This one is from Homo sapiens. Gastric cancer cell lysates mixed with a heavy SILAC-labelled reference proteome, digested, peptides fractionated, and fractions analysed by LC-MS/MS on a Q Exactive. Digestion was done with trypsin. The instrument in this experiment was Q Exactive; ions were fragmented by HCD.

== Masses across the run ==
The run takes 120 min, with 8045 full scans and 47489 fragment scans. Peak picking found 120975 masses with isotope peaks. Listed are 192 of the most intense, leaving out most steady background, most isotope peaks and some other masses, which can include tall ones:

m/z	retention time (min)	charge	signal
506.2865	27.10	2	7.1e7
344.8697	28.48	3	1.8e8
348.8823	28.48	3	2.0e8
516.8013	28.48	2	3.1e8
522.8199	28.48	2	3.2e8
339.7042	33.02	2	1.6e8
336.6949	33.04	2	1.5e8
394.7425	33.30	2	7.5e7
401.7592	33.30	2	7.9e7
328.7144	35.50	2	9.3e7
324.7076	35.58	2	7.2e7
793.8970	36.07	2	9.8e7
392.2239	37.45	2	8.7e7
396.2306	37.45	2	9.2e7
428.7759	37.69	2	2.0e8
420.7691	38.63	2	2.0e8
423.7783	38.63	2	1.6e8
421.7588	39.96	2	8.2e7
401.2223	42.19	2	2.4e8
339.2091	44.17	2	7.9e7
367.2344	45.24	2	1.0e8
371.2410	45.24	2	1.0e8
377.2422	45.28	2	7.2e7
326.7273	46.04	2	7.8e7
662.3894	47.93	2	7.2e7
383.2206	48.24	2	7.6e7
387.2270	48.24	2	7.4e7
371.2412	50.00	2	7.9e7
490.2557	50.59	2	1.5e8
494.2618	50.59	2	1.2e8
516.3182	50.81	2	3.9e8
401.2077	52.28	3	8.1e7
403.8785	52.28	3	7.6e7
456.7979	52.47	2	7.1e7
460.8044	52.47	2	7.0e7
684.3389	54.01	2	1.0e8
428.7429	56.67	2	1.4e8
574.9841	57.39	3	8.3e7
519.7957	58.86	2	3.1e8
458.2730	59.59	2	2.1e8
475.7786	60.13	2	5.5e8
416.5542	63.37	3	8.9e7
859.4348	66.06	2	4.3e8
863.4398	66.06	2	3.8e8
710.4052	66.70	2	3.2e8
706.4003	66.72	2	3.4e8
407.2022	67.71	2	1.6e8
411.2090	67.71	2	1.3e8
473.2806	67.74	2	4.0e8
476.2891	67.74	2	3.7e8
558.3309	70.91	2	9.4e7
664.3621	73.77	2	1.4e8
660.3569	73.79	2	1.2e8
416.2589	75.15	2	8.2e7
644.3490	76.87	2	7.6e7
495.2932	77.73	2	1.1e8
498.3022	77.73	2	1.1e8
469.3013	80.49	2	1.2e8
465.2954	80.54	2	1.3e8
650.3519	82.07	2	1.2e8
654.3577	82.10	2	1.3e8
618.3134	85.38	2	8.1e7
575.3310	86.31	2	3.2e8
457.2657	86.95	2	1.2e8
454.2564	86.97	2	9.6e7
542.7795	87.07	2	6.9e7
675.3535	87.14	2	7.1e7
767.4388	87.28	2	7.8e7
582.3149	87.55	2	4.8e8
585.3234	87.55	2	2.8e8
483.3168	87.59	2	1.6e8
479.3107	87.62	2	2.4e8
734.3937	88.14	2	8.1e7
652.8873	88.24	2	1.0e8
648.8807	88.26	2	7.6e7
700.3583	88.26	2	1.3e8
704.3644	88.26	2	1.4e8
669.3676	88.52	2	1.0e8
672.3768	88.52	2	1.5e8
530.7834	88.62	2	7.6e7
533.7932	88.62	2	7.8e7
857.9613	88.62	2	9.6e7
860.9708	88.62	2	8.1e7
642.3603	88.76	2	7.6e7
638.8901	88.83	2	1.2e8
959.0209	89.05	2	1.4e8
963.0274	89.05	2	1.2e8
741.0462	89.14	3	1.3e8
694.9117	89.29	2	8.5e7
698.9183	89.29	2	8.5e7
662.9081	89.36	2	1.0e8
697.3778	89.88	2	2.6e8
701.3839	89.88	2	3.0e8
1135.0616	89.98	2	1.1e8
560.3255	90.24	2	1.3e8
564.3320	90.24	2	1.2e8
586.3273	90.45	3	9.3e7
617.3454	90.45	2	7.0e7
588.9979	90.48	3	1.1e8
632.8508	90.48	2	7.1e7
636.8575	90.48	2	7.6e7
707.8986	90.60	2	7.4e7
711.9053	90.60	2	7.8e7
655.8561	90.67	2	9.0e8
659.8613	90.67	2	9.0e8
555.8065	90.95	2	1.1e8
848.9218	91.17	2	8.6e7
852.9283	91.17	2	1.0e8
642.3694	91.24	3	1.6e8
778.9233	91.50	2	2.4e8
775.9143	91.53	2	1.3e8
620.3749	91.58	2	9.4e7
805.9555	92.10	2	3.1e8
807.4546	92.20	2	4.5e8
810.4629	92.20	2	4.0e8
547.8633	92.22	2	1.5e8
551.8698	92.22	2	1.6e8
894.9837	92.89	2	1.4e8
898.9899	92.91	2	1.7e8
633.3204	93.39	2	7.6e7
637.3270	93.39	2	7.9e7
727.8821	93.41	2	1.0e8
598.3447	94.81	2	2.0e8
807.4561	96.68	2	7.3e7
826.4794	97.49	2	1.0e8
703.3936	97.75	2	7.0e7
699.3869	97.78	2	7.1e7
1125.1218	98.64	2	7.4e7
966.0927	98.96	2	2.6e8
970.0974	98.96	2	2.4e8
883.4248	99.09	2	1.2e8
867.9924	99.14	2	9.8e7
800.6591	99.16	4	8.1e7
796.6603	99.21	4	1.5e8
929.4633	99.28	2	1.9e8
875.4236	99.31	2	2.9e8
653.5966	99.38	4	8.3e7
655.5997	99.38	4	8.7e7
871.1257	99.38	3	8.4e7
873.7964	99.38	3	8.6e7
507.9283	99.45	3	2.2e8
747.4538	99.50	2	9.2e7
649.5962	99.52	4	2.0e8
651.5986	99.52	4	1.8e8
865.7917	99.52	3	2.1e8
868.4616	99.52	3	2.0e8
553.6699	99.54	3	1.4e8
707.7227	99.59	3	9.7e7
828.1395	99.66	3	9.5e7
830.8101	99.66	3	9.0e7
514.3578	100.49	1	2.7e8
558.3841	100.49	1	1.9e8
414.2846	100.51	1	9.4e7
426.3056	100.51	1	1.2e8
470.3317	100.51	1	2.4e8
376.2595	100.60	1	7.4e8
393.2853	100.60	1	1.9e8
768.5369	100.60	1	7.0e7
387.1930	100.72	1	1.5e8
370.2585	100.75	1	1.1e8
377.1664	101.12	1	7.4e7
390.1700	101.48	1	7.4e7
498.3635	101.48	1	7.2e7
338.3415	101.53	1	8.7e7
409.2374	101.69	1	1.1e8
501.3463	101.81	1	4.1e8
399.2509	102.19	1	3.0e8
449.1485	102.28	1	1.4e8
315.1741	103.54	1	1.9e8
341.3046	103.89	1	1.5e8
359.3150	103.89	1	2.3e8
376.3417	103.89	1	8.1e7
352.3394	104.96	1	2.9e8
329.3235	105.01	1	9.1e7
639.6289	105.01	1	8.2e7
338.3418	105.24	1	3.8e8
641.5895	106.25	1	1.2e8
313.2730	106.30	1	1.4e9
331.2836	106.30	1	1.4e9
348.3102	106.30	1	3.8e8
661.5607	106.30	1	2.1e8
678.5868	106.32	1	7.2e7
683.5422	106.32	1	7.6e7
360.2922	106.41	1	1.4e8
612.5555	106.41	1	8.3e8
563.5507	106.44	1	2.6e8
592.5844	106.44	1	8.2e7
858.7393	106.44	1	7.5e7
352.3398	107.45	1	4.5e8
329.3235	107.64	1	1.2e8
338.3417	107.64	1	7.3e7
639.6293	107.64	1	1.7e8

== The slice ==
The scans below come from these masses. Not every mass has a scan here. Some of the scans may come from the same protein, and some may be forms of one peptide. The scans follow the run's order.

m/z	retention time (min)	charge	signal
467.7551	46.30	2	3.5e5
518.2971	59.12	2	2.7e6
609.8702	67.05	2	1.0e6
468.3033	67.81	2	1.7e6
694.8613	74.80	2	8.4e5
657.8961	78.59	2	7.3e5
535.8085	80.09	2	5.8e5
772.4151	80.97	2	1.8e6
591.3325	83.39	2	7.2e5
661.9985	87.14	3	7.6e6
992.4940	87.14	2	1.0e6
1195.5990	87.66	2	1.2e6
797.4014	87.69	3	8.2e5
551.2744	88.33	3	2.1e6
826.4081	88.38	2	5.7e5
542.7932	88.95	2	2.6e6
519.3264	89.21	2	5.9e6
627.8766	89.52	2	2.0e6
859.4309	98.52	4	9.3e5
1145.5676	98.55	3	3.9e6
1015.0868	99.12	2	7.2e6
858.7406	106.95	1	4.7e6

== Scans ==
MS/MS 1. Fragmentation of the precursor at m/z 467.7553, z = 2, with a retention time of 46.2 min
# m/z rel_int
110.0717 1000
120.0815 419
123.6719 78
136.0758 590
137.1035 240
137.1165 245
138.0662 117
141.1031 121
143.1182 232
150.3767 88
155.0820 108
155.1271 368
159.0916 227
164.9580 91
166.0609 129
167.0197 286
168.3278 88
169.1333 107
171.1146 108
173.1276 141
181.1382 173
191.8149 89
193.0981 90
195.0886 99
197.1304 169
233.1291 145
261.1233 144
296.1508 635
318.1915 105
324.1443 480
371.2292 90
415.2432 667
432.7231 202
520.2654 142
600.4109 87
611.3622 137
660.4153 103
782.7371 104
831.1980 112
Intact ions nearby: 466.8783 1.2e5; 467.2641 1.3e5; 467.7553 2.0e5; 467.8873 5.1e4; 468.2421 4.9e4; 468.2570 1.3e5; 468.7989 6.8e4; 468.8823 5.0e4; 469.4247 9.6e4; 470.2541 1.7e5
Fragment annotation: 110.0717: imm. H | 136.0758: imm. Y | 137.1165: y1-18 | 155.1271: y1 | 159.0916: imm. W | 169.1333: int PV-28 | 197.1304: int PV | 233.1291: int PY-28 | 261.1233: int PY | 296.1508: a2 | 318.1915: y2 | 324.1443: b2 | 415.2432: y3 | 520.2654: b4 | 611.3622: y5
Assignment: HWPVPYK[Label:13C(6)15N(2)]
Certainty: 0.95

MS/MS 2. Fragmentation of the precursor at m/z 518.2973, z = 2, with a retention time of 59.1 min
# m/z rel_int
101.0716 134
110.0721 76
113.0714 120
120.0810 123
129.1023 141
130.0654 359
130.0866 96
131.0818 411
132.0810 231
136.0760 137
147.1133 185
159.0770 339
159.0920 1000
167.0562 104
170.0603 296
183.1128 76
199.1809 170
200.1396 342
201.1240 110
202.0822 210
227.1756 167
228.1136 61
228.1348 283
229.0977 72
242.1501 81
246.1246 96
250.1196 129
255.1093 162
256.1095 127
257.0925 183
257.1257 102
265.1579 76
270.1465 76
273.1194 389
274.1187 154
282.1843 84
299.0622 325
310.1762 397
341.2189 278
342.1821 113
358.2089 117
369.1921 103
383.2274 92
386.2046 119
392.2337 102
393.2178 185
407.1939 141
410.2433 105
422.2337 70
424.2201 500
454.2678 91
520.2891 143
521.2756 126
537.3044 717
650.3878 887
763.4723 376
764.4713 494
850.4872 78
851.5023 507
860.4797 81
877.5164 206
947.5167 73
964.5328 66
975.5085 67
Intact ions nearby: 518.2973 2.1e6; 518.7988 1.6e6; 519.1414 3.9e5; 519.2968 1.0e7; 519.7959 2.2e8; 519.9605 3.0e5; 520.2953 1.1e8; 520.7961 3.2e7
Fragment annotation: 129.1023: y1-18 | 130.0866: y1-17 | 131.0818: a2 | 136.0760: imm. Y | 147.1133: y1 | 159.0770: b2 | 255.1093: b3-18 | 273.1194: b3 | 310.1762: y2 | 341.2189: int NLL | 358.2089: a4 | 386.2046: b4 | 407.1939: y3-17 | 424.2201: y3 | 537.3044: y4 | 650.3878: y5 | 763.4723: y6 | 877.5164: y7 | 947.5167: y8-17
Assignment: ASNLLLNYK
Certainty: 0.99

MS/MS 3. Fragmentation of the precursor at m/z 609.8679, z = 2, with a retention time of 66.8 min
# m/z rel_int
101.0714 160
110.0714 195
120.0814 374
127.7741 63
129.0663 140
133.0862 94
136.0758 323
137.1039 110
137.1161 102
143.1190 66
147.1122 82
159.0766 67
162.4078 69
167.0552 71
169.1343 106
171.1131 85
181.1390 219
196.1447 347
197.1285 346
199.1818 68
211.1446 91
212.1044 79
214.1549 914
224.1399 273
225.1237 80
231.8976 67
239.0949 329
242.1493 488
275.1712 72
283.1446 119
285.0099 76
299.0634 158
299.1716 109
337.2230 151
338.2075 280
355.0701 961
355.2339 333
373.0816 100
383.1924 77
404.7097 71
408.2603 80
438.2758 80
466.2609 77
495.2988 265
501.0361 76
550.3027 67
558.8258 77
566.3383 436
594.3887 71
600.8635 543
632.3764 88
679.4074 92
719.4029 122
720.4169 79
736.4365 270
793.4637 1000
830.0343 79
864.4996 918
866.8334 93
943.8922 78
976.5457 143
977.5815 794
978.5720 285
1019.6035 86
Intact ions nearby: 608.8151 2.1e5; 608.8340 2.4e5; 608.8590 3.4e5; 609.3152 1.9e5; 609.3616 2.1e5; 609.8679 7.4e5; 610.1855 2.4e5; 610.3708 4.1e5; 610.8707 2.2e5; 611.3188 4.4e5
Fragment annotation: 101.0714: a1 | 129.0663: int AG | 143.1190: int GI-28 | 171.1131: int GI | 181.1390: y1 | 214.1549: a2 | 224.1399: b2-18 | 225.1237: b2-17 | 242.1493: b2 | 299.1716: int LAGG | 337.2230: b3-18 | 338.2075: b3-17 | 355.2339: b3 | 408.2603: b4-18 | 438.2758: y4 | 466.2609: b5-17 | 495.2988: y5 | 566.3383: y6 | 600.8635: parent-18^2 | 736.4365: y8 | 793.4637: y9 | 864.4996: y10 | 977.5815: y11
Assignment: QLLAGGIAGAVSR[Label:13C(6)]
Certainty: 0.99

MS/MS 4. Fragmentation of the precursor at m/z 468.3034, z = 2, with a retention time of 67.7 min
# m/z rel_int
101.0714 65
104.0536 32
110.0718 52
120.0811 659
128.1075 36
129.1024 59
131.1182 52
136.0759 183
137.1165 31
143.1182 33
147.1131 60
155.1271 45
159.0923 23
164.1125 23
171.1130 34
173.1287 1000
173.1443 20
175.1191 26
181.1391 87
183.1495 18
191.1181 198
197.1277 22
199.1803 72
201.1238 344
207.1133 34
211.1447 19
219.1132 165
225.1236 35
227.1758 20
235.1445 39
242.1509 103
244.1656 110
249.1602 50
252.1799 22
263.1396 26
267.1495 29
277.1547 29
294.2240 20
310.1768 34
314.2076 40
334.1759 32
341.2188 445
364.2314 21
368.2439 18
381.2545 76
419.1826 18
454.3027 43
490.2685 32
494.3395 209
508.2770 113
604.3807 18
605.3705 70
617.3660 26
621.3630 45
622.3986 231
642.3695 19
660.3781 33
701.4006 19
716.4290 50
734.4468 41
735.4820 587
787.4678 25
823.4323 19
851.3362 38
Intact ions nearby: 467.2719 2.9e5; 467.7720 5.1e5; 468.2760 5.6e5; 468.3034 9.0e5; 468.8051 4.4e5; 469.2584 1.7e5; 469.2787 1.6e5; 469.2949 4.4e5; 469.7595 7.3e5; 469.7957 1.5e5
Fragment annotation: 101.0714: imm. Q | 164.1125: y1-17 | 173.1287: a2 | 181.1391: y1 | 201.1238: b2 | 242.1509: int LQ | 294.2240: y2 | 314.2076: b3 | 341.2188: int VLQ | 364.2314: y3-17 | 368.2439: y6^2 | 381.2545: y3 | 454.3027: int VLQL | 494.3395: y4 | 605.3705: y5-17 | 622.3986: y5 | 735.4820: y6
Assignment: TVLQLSLR[Label:13C(6)]
Certainty: 0.99

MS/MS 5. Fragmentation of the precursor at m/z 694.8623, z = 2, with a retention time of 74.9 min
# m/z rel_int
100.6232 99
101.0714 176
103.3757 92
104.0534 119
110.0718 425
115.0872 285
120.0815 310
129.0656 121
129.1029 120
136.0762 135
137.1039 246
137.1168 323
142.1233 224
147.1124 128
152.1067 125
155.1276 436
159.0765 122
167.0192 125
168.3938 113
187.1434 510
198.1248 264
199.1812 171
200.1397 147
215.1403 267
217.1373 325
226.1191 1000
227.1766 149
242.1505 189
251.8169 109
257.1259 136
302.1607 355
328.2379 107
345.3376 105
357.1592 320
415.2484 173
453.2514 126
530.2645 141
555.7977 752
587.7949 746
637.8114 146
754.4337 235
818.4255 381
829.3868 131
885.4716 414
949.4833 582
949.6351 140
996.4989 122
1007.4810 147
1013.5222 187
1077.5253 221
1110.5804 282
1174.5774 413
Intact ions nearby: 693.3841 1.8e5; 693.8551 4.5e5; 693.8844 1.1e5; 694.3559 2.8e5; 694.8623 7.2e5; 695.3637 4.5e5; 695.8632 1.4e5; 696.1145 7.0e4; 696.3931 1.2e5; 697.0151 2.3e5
Fragment annotation: 101.0714: imm. Q | 104.0534: imm. M | 120.0815: imm. F | 137.1168: y1-18 | 155.1276: y1 | 187.1434: a2 | 215.1403: b2 | 302.1607: y2 | 357.1592: int PQM | 415.2484: y3 | 555.7977: y9-64^2 | 587.7949: y9^2 | 754.4337: y6-64 | 818.4255: y6 | 829.3868: b7-17 | 885.4716: y7-64 | 949.4833: y7 | 1077.5253: y8 | 1110.5804: y9-64 | 1174.5774: y9
Assignment: LTPQMFQQLM[Oxidation]K[Label:13C(6)15N(2)]
Certainty: 0.99

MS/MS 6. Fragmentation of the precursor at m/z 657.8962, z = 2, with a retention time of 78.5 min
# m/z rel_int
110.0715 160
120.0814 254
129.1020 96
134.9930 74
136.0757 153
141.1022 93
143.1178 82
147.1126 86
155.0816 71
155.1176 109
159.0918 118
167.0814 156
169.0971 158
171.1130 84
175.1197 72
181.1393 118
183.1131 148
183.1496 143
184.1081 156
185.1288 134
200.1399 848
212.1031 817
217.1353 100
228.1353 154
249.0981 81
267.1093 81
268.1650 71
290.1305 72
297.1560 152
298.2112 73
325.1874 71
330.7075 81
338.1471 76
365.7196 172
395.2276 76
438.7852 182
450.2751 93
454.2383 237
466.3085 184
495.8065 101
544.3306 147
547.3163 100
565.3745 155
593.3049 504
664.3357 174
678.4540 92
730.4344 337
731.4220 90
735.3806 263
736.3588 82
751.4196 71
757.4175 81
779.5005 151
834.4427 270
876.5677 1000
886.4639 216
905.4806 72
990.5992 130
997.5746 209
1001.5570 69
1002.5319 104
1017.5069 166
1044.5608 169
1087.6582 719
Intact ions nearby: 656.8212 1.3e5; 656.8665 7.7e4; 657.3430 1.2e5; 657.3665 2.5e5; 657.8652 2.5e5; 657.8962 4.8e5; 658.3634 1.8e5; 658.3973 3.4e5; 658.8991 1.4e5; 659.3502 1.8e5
Fragment annotation: 181.1393: y1 | 200.1399: a2 | 228.1353: b2 | 325.1874: b3 | 438.7852: y8^2 | 466.3085: y4 | 495.8065: y9^2 | 544.3306: y10^2 | 565.3745: y5 | 678.4540: y6 | 779.5005: y7 | 876.5677: y8 | 990.5992: y9 | 1087.6582: y10
Assignment: NLPNPTLVTIAR[Label:13C(6)]
Certainty: 0.99

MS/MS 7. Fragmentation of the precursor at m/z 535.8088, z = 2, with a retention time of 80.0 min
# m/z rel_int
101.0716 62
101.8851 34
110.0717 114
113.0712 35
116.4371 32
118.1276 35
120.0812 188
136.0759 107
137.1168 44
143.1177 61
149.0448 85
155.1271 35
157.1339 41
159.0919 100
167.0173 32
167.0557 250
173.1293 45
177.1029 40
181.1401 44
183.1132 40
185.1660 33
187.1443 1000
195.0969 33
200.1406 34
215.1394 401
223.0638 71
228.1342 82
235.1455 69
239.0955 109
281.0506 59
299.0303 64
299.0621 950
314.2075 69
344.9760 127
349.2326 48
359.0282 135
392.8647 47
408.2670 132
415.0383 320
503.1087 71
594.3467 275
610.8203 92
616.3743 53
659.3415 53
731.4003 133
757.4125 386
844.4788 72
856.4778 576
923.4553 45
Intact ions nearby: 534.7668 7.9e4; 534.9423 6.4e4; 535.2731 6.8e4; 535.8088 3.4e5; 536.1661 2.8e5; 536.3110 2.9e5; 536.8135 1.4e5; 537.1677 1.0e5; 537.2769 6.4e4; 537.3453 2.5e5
Fragment annotation: 136.0759: imm. Y | 159.0919: imm. W | 181.1401: y1 | 187.1443: a2 | 215.1394: b2 | 228.1342: int GIG | 314.2075: b3 | 408.2670: y4 | 594.3467: y5 | 757.4125: y6 | 856.4778: y7
Assignment: TIVYWGIGR[Label:13C(6)]
Certainty: 0.99

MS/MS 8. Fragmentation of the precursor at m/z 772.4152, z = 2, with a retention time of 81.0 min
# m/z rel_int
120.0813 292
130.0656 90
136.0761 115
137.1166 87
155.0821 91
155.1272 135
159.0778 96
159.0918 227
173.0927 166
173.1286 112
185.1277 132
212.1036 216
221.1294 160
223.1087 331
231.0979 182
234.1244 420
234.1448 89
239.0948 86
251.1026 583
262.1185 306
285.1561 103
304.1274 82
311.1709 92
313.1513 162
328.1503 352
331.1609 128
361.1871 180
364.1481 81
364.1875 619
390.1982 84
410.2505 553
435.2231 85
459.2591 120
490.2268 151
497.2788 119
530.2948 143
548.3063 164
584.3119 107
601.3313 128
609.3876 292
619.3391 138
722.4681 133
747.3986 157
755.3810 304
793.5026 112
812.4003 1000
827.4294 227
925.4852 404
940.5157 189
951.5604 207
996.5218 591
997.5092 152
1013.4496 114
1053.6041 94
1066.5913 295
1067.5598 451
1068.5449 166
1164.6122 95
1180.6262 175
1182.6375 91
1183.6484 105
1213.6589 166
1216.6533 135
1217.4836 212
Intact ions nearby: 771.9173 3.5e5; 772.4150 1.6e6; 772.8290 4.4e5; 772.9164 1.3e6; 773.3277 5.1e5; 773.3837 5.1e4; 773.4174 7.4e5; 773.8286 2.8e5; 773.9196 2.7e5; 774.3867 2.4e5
Fragment annotation: 120.0813: imm. F | 137.1166: y1-18 | 155.1272: y1 | 159.0778: b2 | 212.1036: b3-18 | 313.1513: b4-18 | 331.1609: b4 | 609.3876: y6 | 722.4681: y7 | 793.5026: y8 | 951.5604: y10 | 1066.5913: y11 | 1213.6589: y12
Assignment: GTATFDGTAIANAVVK[Label:13C(6)15N(2)]
Certainty: 0.99

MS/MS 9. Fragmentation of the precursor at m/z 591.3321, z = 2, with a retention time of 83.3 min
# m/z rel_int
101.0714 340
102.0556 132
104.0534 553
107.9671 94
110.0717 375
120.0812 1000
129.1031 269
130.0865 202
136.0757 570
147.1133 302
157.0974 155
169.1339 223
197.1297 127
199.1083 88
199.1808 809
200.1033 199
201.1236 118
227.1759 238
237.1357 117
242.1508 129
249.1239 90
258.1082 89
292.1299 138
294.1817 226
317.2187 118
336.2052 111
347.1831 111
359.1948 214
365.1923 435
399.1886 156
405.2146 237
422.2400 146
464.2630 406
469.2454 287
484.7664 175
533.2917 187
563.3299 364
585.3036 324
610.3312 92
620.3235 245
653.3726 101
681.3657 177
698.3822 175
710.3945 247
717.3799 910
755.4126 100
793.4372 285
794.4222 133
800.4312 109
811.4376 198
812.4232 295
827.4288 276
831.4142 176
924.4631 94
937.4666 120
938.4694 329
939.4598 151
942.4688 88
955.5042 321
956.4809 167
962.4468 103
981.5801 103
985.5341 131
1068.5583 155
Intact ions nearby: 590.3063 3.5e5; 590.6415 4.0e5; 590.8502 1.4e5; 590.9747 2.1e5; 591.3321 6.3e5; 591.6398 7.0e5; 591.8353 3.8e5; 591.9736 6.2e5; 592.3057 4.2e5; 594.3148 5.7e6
Fragment annotation: 101.0714: imm. Q | 102.0556: imm. E | 120.0812: imm. F | 129.1031: y1-18 | 130.0865: y1-17 | 136.0757: imm. Y | 147.1133: y1 | 199.1808: a2 | 227.1759: b2 | 294.1817: y2 | 405.2146: y3-17 | 422.2400: y3 | 469.2454: y7-18^2 | 585.3036: y4 | 681.3657: y5-17 | 698.3822: y5 | 827.4288: y6 | 937.4666: y7-18 | 938.4694: y7-17
Assignment: ILQELYQFK
Certainty: 0.99
Looks chimeric with: NLHVVFTMNPSSEGLK, 3+, precursor 591.64. Ions: 317.2187: y3 | 365.1923: b3 | 464.2630: b4 | 533.2917: y5 | 563.3299: b5 | 620.3235: y6 | 710.3945: b6 | 717.3799: y7

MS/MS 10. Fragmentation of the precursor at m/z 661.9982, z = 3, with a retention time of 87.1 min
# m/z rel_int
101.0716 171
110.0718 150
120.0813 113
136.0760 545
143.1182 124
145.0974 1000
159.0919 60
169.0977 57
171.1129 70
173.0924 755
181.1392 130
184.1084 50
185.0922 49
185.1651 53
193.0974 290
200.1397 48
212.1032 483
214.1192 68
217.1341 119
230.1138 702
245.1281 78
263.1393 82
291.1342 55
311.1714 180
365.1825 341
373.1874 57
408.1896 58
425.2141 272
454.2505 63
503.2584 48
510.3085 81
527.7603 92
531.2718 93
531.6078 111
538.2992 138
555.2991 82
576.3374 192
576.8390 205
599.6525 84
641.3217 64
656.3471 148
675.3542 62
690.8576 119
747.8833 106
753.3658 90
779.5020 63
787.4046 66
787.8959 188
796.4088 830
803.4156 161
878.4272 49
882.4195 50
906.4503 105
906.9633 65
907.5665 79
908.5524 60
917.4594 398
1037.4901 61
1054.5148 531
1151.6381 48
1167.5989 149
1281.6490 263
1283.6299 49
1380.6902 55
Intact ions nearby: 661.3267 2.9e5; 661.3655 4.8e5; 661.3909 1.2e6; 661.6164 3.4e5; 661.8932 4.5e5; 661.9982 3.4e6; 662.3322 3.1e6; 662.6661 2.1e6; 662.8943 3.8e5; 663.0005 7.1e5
Fragment annotation: 110.0718: imm. H | 120.0813: imm. F | 136.0760: imm. Y | 145.0974: a2 | 159.0919: imm. W | 173.0924: b2 | 181.1392: y1 | 212.1032: b3-18 | 214.1192: int NV | 230.1138: b3 | 311.1714: int PNV | 425.2141: int PNVN | 454.2505: y3 | 527.7603: y8^2 | 538.2992: int PNVNI | 555.2991: y4 | 641.3217: y10^2 | 656.3471: y5 | 675.3542: int PNVNIH | 690.8576: y11^2 | 747.8833: y12^2 | 787.4046: y13-18^2 | 787.8959: y13-17^2 | 796.4088: y13^2 | 803.4156: y6 | 906.4503: y15^2 | 917.4594: y7 | 1037.4901: y8-17 | 1054.5148: y8 | 1167.5989: y9 | 1281.6490: y10
Assignment: TAGYPNVNIHNFTTSWR[Label:13C(6)]
Certainty: 0.99

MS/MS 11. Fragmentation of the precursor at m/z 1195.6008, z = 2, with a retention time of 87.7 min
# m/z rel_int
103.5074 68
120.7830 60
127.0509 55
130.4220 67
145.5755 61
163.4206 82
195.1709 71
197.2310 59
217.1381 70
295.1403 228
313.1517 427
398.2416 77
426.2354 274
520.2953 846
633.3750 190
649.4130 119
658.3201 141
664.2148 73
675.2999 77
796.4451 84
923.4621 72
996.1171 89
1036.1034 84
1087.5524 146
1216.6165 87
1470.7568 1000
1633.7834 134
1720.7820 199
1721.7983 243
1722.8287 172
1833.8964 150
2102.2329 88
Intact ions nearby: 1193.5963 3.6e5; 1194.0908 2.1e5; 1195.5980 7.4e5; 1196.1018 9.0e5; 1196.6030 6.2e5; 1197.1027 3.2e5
Fragment annotation: 217.1381: a2 | 295.1403: int PSQ-18 | 313.1517: int PSQ | 426.2354: int IPSQ | 520.2953: y5 | 633.3750: y6 | 796.4451: y7 | 1087.5524: y10 | 1470.7568: y14 | 1633.7834: y15 | 1833.8964: y17
Assignment: MIPSQISYPASQGAYYIPGQGR[Label:13C(6)]
Certainty: 0.90

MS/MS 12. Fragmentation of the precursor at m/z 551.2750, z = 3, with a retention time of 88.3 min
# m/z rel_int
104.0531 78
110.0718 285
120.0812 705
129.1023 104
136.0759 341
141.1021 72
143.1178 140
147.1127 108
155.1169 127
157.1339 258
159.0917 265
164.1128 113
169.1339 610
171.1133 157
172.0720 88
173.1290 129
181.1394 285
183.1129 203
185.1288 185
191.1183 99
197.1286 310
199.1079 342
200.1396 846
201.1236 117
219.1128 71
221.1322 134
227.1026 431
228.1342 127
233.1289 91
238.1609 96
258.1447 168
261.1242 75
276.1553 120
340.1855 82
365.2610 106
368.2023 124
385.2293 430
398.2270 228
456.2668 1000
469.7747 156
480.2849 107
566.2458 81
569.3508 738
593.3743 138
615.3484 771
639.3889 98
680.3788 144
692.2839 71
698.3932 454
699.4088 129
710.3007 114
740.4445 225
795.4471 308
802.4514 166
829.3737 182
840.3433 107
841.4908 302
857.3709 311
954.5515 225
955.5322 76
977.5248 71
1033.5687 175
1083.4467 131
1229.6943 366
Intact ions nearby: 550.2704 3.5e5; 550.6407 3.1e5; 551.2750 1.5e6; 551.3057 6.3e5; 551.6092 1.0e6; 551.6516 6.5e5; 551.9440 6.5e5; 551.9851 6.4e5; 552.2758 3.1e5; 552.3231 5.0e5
Fragment annotation: 110.0718: imm. H | 120.0812: imm. F | 157.1339: int IA-28 | 159.0917: imm. W | 164.1128: y1-17 | 172.0720: b2 | 181.1394: y1 | 185.1288: int IA | 191.1183: int AF-28 | 199.1079: int PE-28 | 219.1128: int AF | 221.1322: y2-17 | 227.1026: int PE | 238.1609: y2 | 340.1855: int PEI | 368.2023: y3-17 | 385.2293: y3 | 398.2270: y7^2 | 456.2668: y4 | 566.2458: b5 | 569.3508: y5 | 680.3788: y6-18 | 698.3932: y6 | 710.3007: b7 | 795.4471: y7 | 829.3737: a8 | 840.3433: b8-17 | 857.3709: b8
Assignment: GNWAHSGFPEIAFGR[Label:13C(6)]
Certainty: 0.99

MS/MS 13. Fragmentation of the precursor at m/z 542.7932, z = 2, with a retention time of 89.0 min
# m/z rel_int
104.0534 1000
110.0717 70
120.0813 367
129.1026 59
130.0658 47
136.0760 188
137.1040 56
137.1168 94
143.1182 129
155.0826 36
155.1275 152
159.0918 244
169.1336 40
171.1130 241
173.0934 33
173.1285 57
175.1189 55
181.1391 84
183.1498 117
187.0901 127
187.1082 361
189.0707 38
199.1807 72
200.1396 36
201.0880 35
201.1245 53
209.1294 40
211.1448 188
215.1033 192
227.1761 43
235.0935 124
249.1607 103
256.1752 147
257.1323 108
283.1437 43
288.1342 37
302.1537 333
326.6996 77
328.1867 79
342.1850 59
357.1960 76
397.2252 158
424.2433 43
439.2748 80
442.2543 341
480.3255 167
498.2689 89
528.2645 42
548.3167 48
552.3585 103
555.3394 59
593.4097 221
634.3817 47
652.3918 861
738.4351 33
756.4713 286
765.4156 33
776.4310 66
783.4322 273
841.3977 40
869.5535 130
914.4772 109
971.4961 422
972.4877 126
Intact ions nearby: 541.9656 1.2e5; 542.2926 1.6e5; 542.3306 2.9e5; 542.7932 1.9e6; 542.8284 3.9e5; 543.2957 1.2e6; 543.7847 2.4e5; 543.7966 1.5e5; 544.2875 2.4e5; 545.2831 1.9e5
Fragment annotation: 104.0534: imm. M | 137.1168: y1-18 | 143.1182: a2 | 155.1275: y1 | 159.0918: imm. W | 171.1130: b2 | 183.1498: int PL-28 | 189.0707: int GM | 211.1448: int PL | 256.1752: y2 | 288.1342: int WT | 302.1537: b3 | 326.6996: y5^2 | 342.1850: int MPL | 397.2252: int PLW | 424.2433: y3-18 | 442.2543: y3 | 498.2689: int PLWT | 528.2645: int MPLW | 555.3394: y4 | 634.3817: y5-18 | 652.3918: y5 | 765.4156: y6-18 | 783.4322: y6 | 914.4772: y7 | 971.4961: y8
Assignment: LGMMPLWTK[Label:13C(6)15N(2)]
Certainty: 0.99

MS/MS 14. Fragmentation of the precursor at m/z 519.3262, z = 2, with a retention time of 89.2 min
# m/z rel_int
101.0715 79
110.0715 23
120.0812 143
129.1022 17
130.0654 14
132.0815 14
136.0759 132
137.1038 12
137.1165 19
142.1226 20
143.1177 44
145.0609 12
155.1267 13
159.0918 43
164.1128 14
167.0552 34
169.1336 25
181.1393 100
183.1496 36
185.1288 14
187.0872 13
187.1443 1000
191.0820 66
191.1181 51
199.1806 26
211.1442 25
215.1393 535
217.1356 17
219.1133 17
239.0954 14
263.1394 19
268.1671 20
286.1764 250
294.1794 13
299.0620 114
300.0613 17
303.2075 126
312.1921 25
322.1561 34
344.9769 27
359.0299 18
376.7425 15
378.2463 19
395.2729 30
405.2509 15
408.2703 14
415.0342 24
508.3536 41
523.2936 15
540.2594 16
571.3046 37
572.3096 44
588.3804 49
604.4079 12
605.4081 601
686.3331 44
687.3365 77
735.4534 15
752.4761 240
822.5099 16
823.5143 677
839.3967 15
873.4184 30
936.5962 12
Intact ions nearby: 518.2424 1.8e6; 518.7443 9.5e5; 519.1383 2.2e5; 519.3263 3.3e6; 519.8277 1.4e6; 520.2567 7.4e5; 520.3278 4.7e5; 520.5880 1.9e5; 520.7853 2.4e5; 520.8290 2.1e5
Fragment annotation: 120.0812: imm. F | 164.1128: y1-17 | 181.1393: y1 | 183.1496: int PL-28 | 185.1288: int LA | 187.1443: a2 | 191.1181: int AF-28 | 211.1442: int PL | 215.1393: b2 | 219.1133: int AF | 268.1671: b3-18 | 286.1764: b3 | 294.1794: int PLT-18 | 303.2075: y5^2 | 312.1921: int PLT | 376.7425: y6^2 | 378.2463: y3-17 | 395.2729: y3 | 508.3536: y4 | 588.3804: y5-17 | 605.4081: y5 | 735.4534: y6-17 | 752.4761: y6 | 823.5143: y7 | 936.5962: y8
Assignment: TLAFPLTIR[Label:13C(6)]
Certainty: 0.99

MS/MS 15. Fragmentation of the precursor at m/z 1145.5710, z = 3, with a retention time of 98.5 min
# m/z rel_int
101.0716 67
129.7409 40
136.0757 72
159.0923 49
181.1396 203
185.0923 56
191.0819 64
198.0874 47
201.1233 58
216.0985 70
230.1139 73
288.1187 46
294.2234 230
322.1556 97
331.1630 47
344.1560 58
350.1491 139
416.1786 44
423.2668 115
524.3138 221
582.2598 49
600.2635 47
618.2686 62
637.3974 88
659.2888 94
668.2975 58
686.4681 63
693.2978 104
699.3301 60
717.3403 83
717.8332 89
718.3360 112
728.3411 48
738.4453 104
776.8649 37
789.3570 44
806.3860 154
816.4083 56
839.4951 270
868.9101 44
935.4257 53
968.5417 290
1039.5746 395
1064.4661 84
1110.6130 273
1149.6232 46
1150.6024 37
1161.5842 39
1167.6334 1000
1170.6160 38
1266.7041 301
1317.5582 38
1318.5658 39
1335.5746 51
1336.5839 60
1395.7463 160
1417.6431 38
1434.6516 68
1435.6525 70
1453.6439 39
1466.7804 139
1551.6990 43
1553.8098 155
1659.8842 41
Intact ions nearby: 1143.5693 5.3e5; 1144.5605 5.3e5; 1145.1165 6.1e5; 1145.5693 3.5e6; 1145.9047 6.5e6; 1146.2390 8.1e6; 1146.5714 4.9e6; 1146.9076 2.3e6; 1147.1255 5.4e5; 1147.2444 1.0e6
Fragment annotation: 101.0716: imm. Q | 136.0757: imm. Y | 159.0923: imm. W | 181.1396: y1 | 198.0874: int SQ-18 | 201.1233: int TV | 216.0985: int SQ | 230.1139: int TQ | 288.1187: int SAE | 294.2234: y2 | 322.1556: a2 | 331.1630: int TTQ | 344.1560: int SQQ | 350.1491: b2 | 416.1786: int QSAE | 423.2668: y3 | 524.3138: y4 | 637.3974: y5 | 693.2978: b5 | 738.4453: y6 | 789.3570: b6-17 | 806.3860: b6 | 839.4951: y7 | 935.4257: b7 | 968.5417: y8 | 1039.5746: y9 | 1064.4661: b8 | 1110.6130: y10 | 1149.6232: y11-18 | 1150.6024: y11-17 | 1167.6334: y11 | 1266.7041: y12 | 1335.5746: b11-18 | 1336.5839: b11-17 | 1395.7463: y13 | 1434.6516: b12-18 | 1435.6525: b12-17 | 1466.7804: y14 | 1553.8098: y15
Assignment: YWSQQIEESTTVVTTQSAEVGAAETTLTELR[Label:13C(6)]
Certainty: 0.99

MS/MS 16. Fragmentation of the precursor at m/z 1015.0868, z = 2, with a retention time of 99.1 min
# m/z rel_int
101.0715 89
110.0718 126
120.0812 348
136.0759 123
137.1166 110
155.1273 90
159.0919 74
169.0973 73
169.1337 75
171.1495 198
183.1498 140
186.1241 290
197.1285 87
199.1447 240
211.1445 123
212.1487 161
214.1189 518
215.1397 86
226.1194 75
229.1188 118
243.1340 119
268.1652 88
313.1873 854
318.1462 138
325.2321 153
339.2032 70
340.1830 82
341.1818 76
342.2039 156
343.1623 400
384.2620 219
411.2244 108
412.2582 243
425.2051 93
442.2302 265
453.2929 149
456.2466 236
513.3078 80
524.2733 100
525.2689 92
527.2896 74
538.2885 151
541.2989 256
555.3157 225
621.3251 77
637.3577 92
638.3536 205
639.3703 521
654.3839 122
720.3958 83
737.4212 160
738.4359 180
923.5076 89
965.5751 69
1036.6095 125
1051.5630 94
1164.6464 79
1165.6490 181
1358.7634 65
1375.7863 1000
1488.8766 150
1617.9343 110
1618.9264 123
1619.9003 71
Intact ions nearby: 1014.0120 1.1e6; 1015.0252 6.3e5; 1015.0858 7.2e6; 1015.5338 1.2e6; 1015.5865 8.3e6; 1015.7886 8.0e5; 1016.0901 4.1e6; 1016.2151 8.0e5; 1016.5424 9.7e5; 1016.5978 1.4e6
Fragment annotation: 101.0715: imm. Q | 137.1166: y1-18 | 155.1273: y1 | 159.0919: imm. W | 171.1495: a2 | 183.1498: int LP-28 | 186.1241: int VN-28 | 199.1447: b2 | 211.1445: int LP | 212.1487: y2 | 214.1189: int VN | 215.1397: int EL-28 | 229.1188: int VE | 243.1340: int EL | 313.1873: b3 | 325.2321: y3 | 342.2039: int VEL | 343.1623: int NVE | 384.2620: a4 | 411.2244: int PIEA | 412.2582: b4 | 442.2302: int VNVE | 453.2929: y4 | 456.2466: int NVEL | 513.3078: a5 | 524.2733: b5-17 | 525.2689: int PIEAN | 541.2989: b5 | 637.3577: b6-17 | 638.3536: int PIEANL | 639.3703: y5 | 654.3839: b6 | 738.4359: y6 | 965.5751: y8 | 1036.6095: y9 | 1165.6490: y10 | 1358.7634: y12-17 | 1375.7863: y12 | 1488.8766: y13
Assignment: VVNVELPIEANLVWQLGK[Label:13C(6)15N(2)]
Certainty: 0.99

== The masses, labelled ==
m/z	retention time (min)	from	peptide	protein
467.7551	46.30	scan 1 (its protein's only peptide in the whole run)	HWPVPYK[Label:13C(6)15N(2)]	CLN5 (rests on one peptide)
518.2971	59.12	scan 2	ASNLLLNYK	VRK1
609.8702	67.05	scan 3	QLLAGGIAGAVSR[Label:13C(6)]	SLC25A24
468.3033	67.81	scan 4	TVLQLSLR[Label:13C(6)]	VRK1
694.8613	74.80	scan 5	LTPQMFQQLM[Oxidation]K[Label:13C(6)15N(2)]	EIF4G1
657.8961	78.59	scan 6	NLPNPTLVTIAR[Label:13C(6)]	C5orf22
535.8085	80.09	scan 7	TIVYWGIGR[Label:13C(6)]	MSH6
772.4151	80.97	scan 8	GTATFDGTAIANAVVK[Label:13C(6)15N(2)]	MSH6
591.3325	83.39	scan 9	ILQELYQFK	C5orf22
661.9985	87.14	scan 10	TAGYPNVNIHNFTTSWR[Label:13C(6)]	SPTBN1
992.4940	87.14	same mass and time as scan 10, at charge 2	TAGYPNVNIHNFTTSWR[Label:13C(6)]	SPTBN1
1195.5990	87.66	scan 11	MIPSQISYPASQGAYYIPGQGR[Label:13C(6)]	EIF4G1
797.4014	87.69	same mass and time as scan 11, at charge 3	MIPSQISYPASQGAYYIPGQGR[Label:13C(6)]	EIF4G1
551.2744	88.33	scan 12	GNWAHSGFPEIAFGR[Label:13C(6)]	MSH6
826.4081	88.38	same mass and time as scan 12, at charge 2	GNWAHSGFPEIAFGR[Label:13C(6)]	MSH6
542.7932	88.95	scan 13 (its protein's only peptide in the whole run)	LGMMPLWTK[Label:13C(6)15N(2)]	MRPL3 (rests on one peptide)
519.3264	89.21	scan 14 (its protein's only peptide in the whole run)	TLAFPLTIR[Label:13C(6)]	PROCR (rests on one peptide)
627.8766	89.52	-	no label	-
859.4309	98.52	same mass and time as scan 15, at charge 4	YWSQQIEESTTVVTTQSAEVGAAETTLTELR[Label:13C(6)]	KRT18 (or a close relative)
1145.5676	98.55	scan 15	YWSQQIEESTTVVTTQSAEVGAAETTLTELR[Label:13C(6)]	KRT18 (or a close relative)
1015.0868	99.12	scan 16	VVNVELPIEANLVWQLGK[Label:13C(6)15N(2)]	HSPH1
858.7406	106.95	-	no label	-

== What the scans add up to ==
- Scans 2 and 4: 2 peptides of Serine/threonine-protein kinase VRK1 (VRK1, Q99986). These scans cover residues 153-160 and 180-188 of its 396 residues.
- Scans 5 and 11: 2 peptides of Eukaryotic translation initiation factor 4 gamma 1 (EIF4G1, Q04637). These scans cover residues 89-110 and 771-781 of its 1599 residues.
- Scans 6 and 9: 2 peptides of UPF0489 protein C5orf22 (C5orf22, Q49AR2). These scans cover residues 274-282 and 389-400 of its 442 residues.
- Scans 7, 8 and 12: 3 peptides of DNA mismatch repair protein Msh6 (MSH6, P52701). These scans cover residues 454-468, 966-974 and 1218-1233 of its 1360 residues.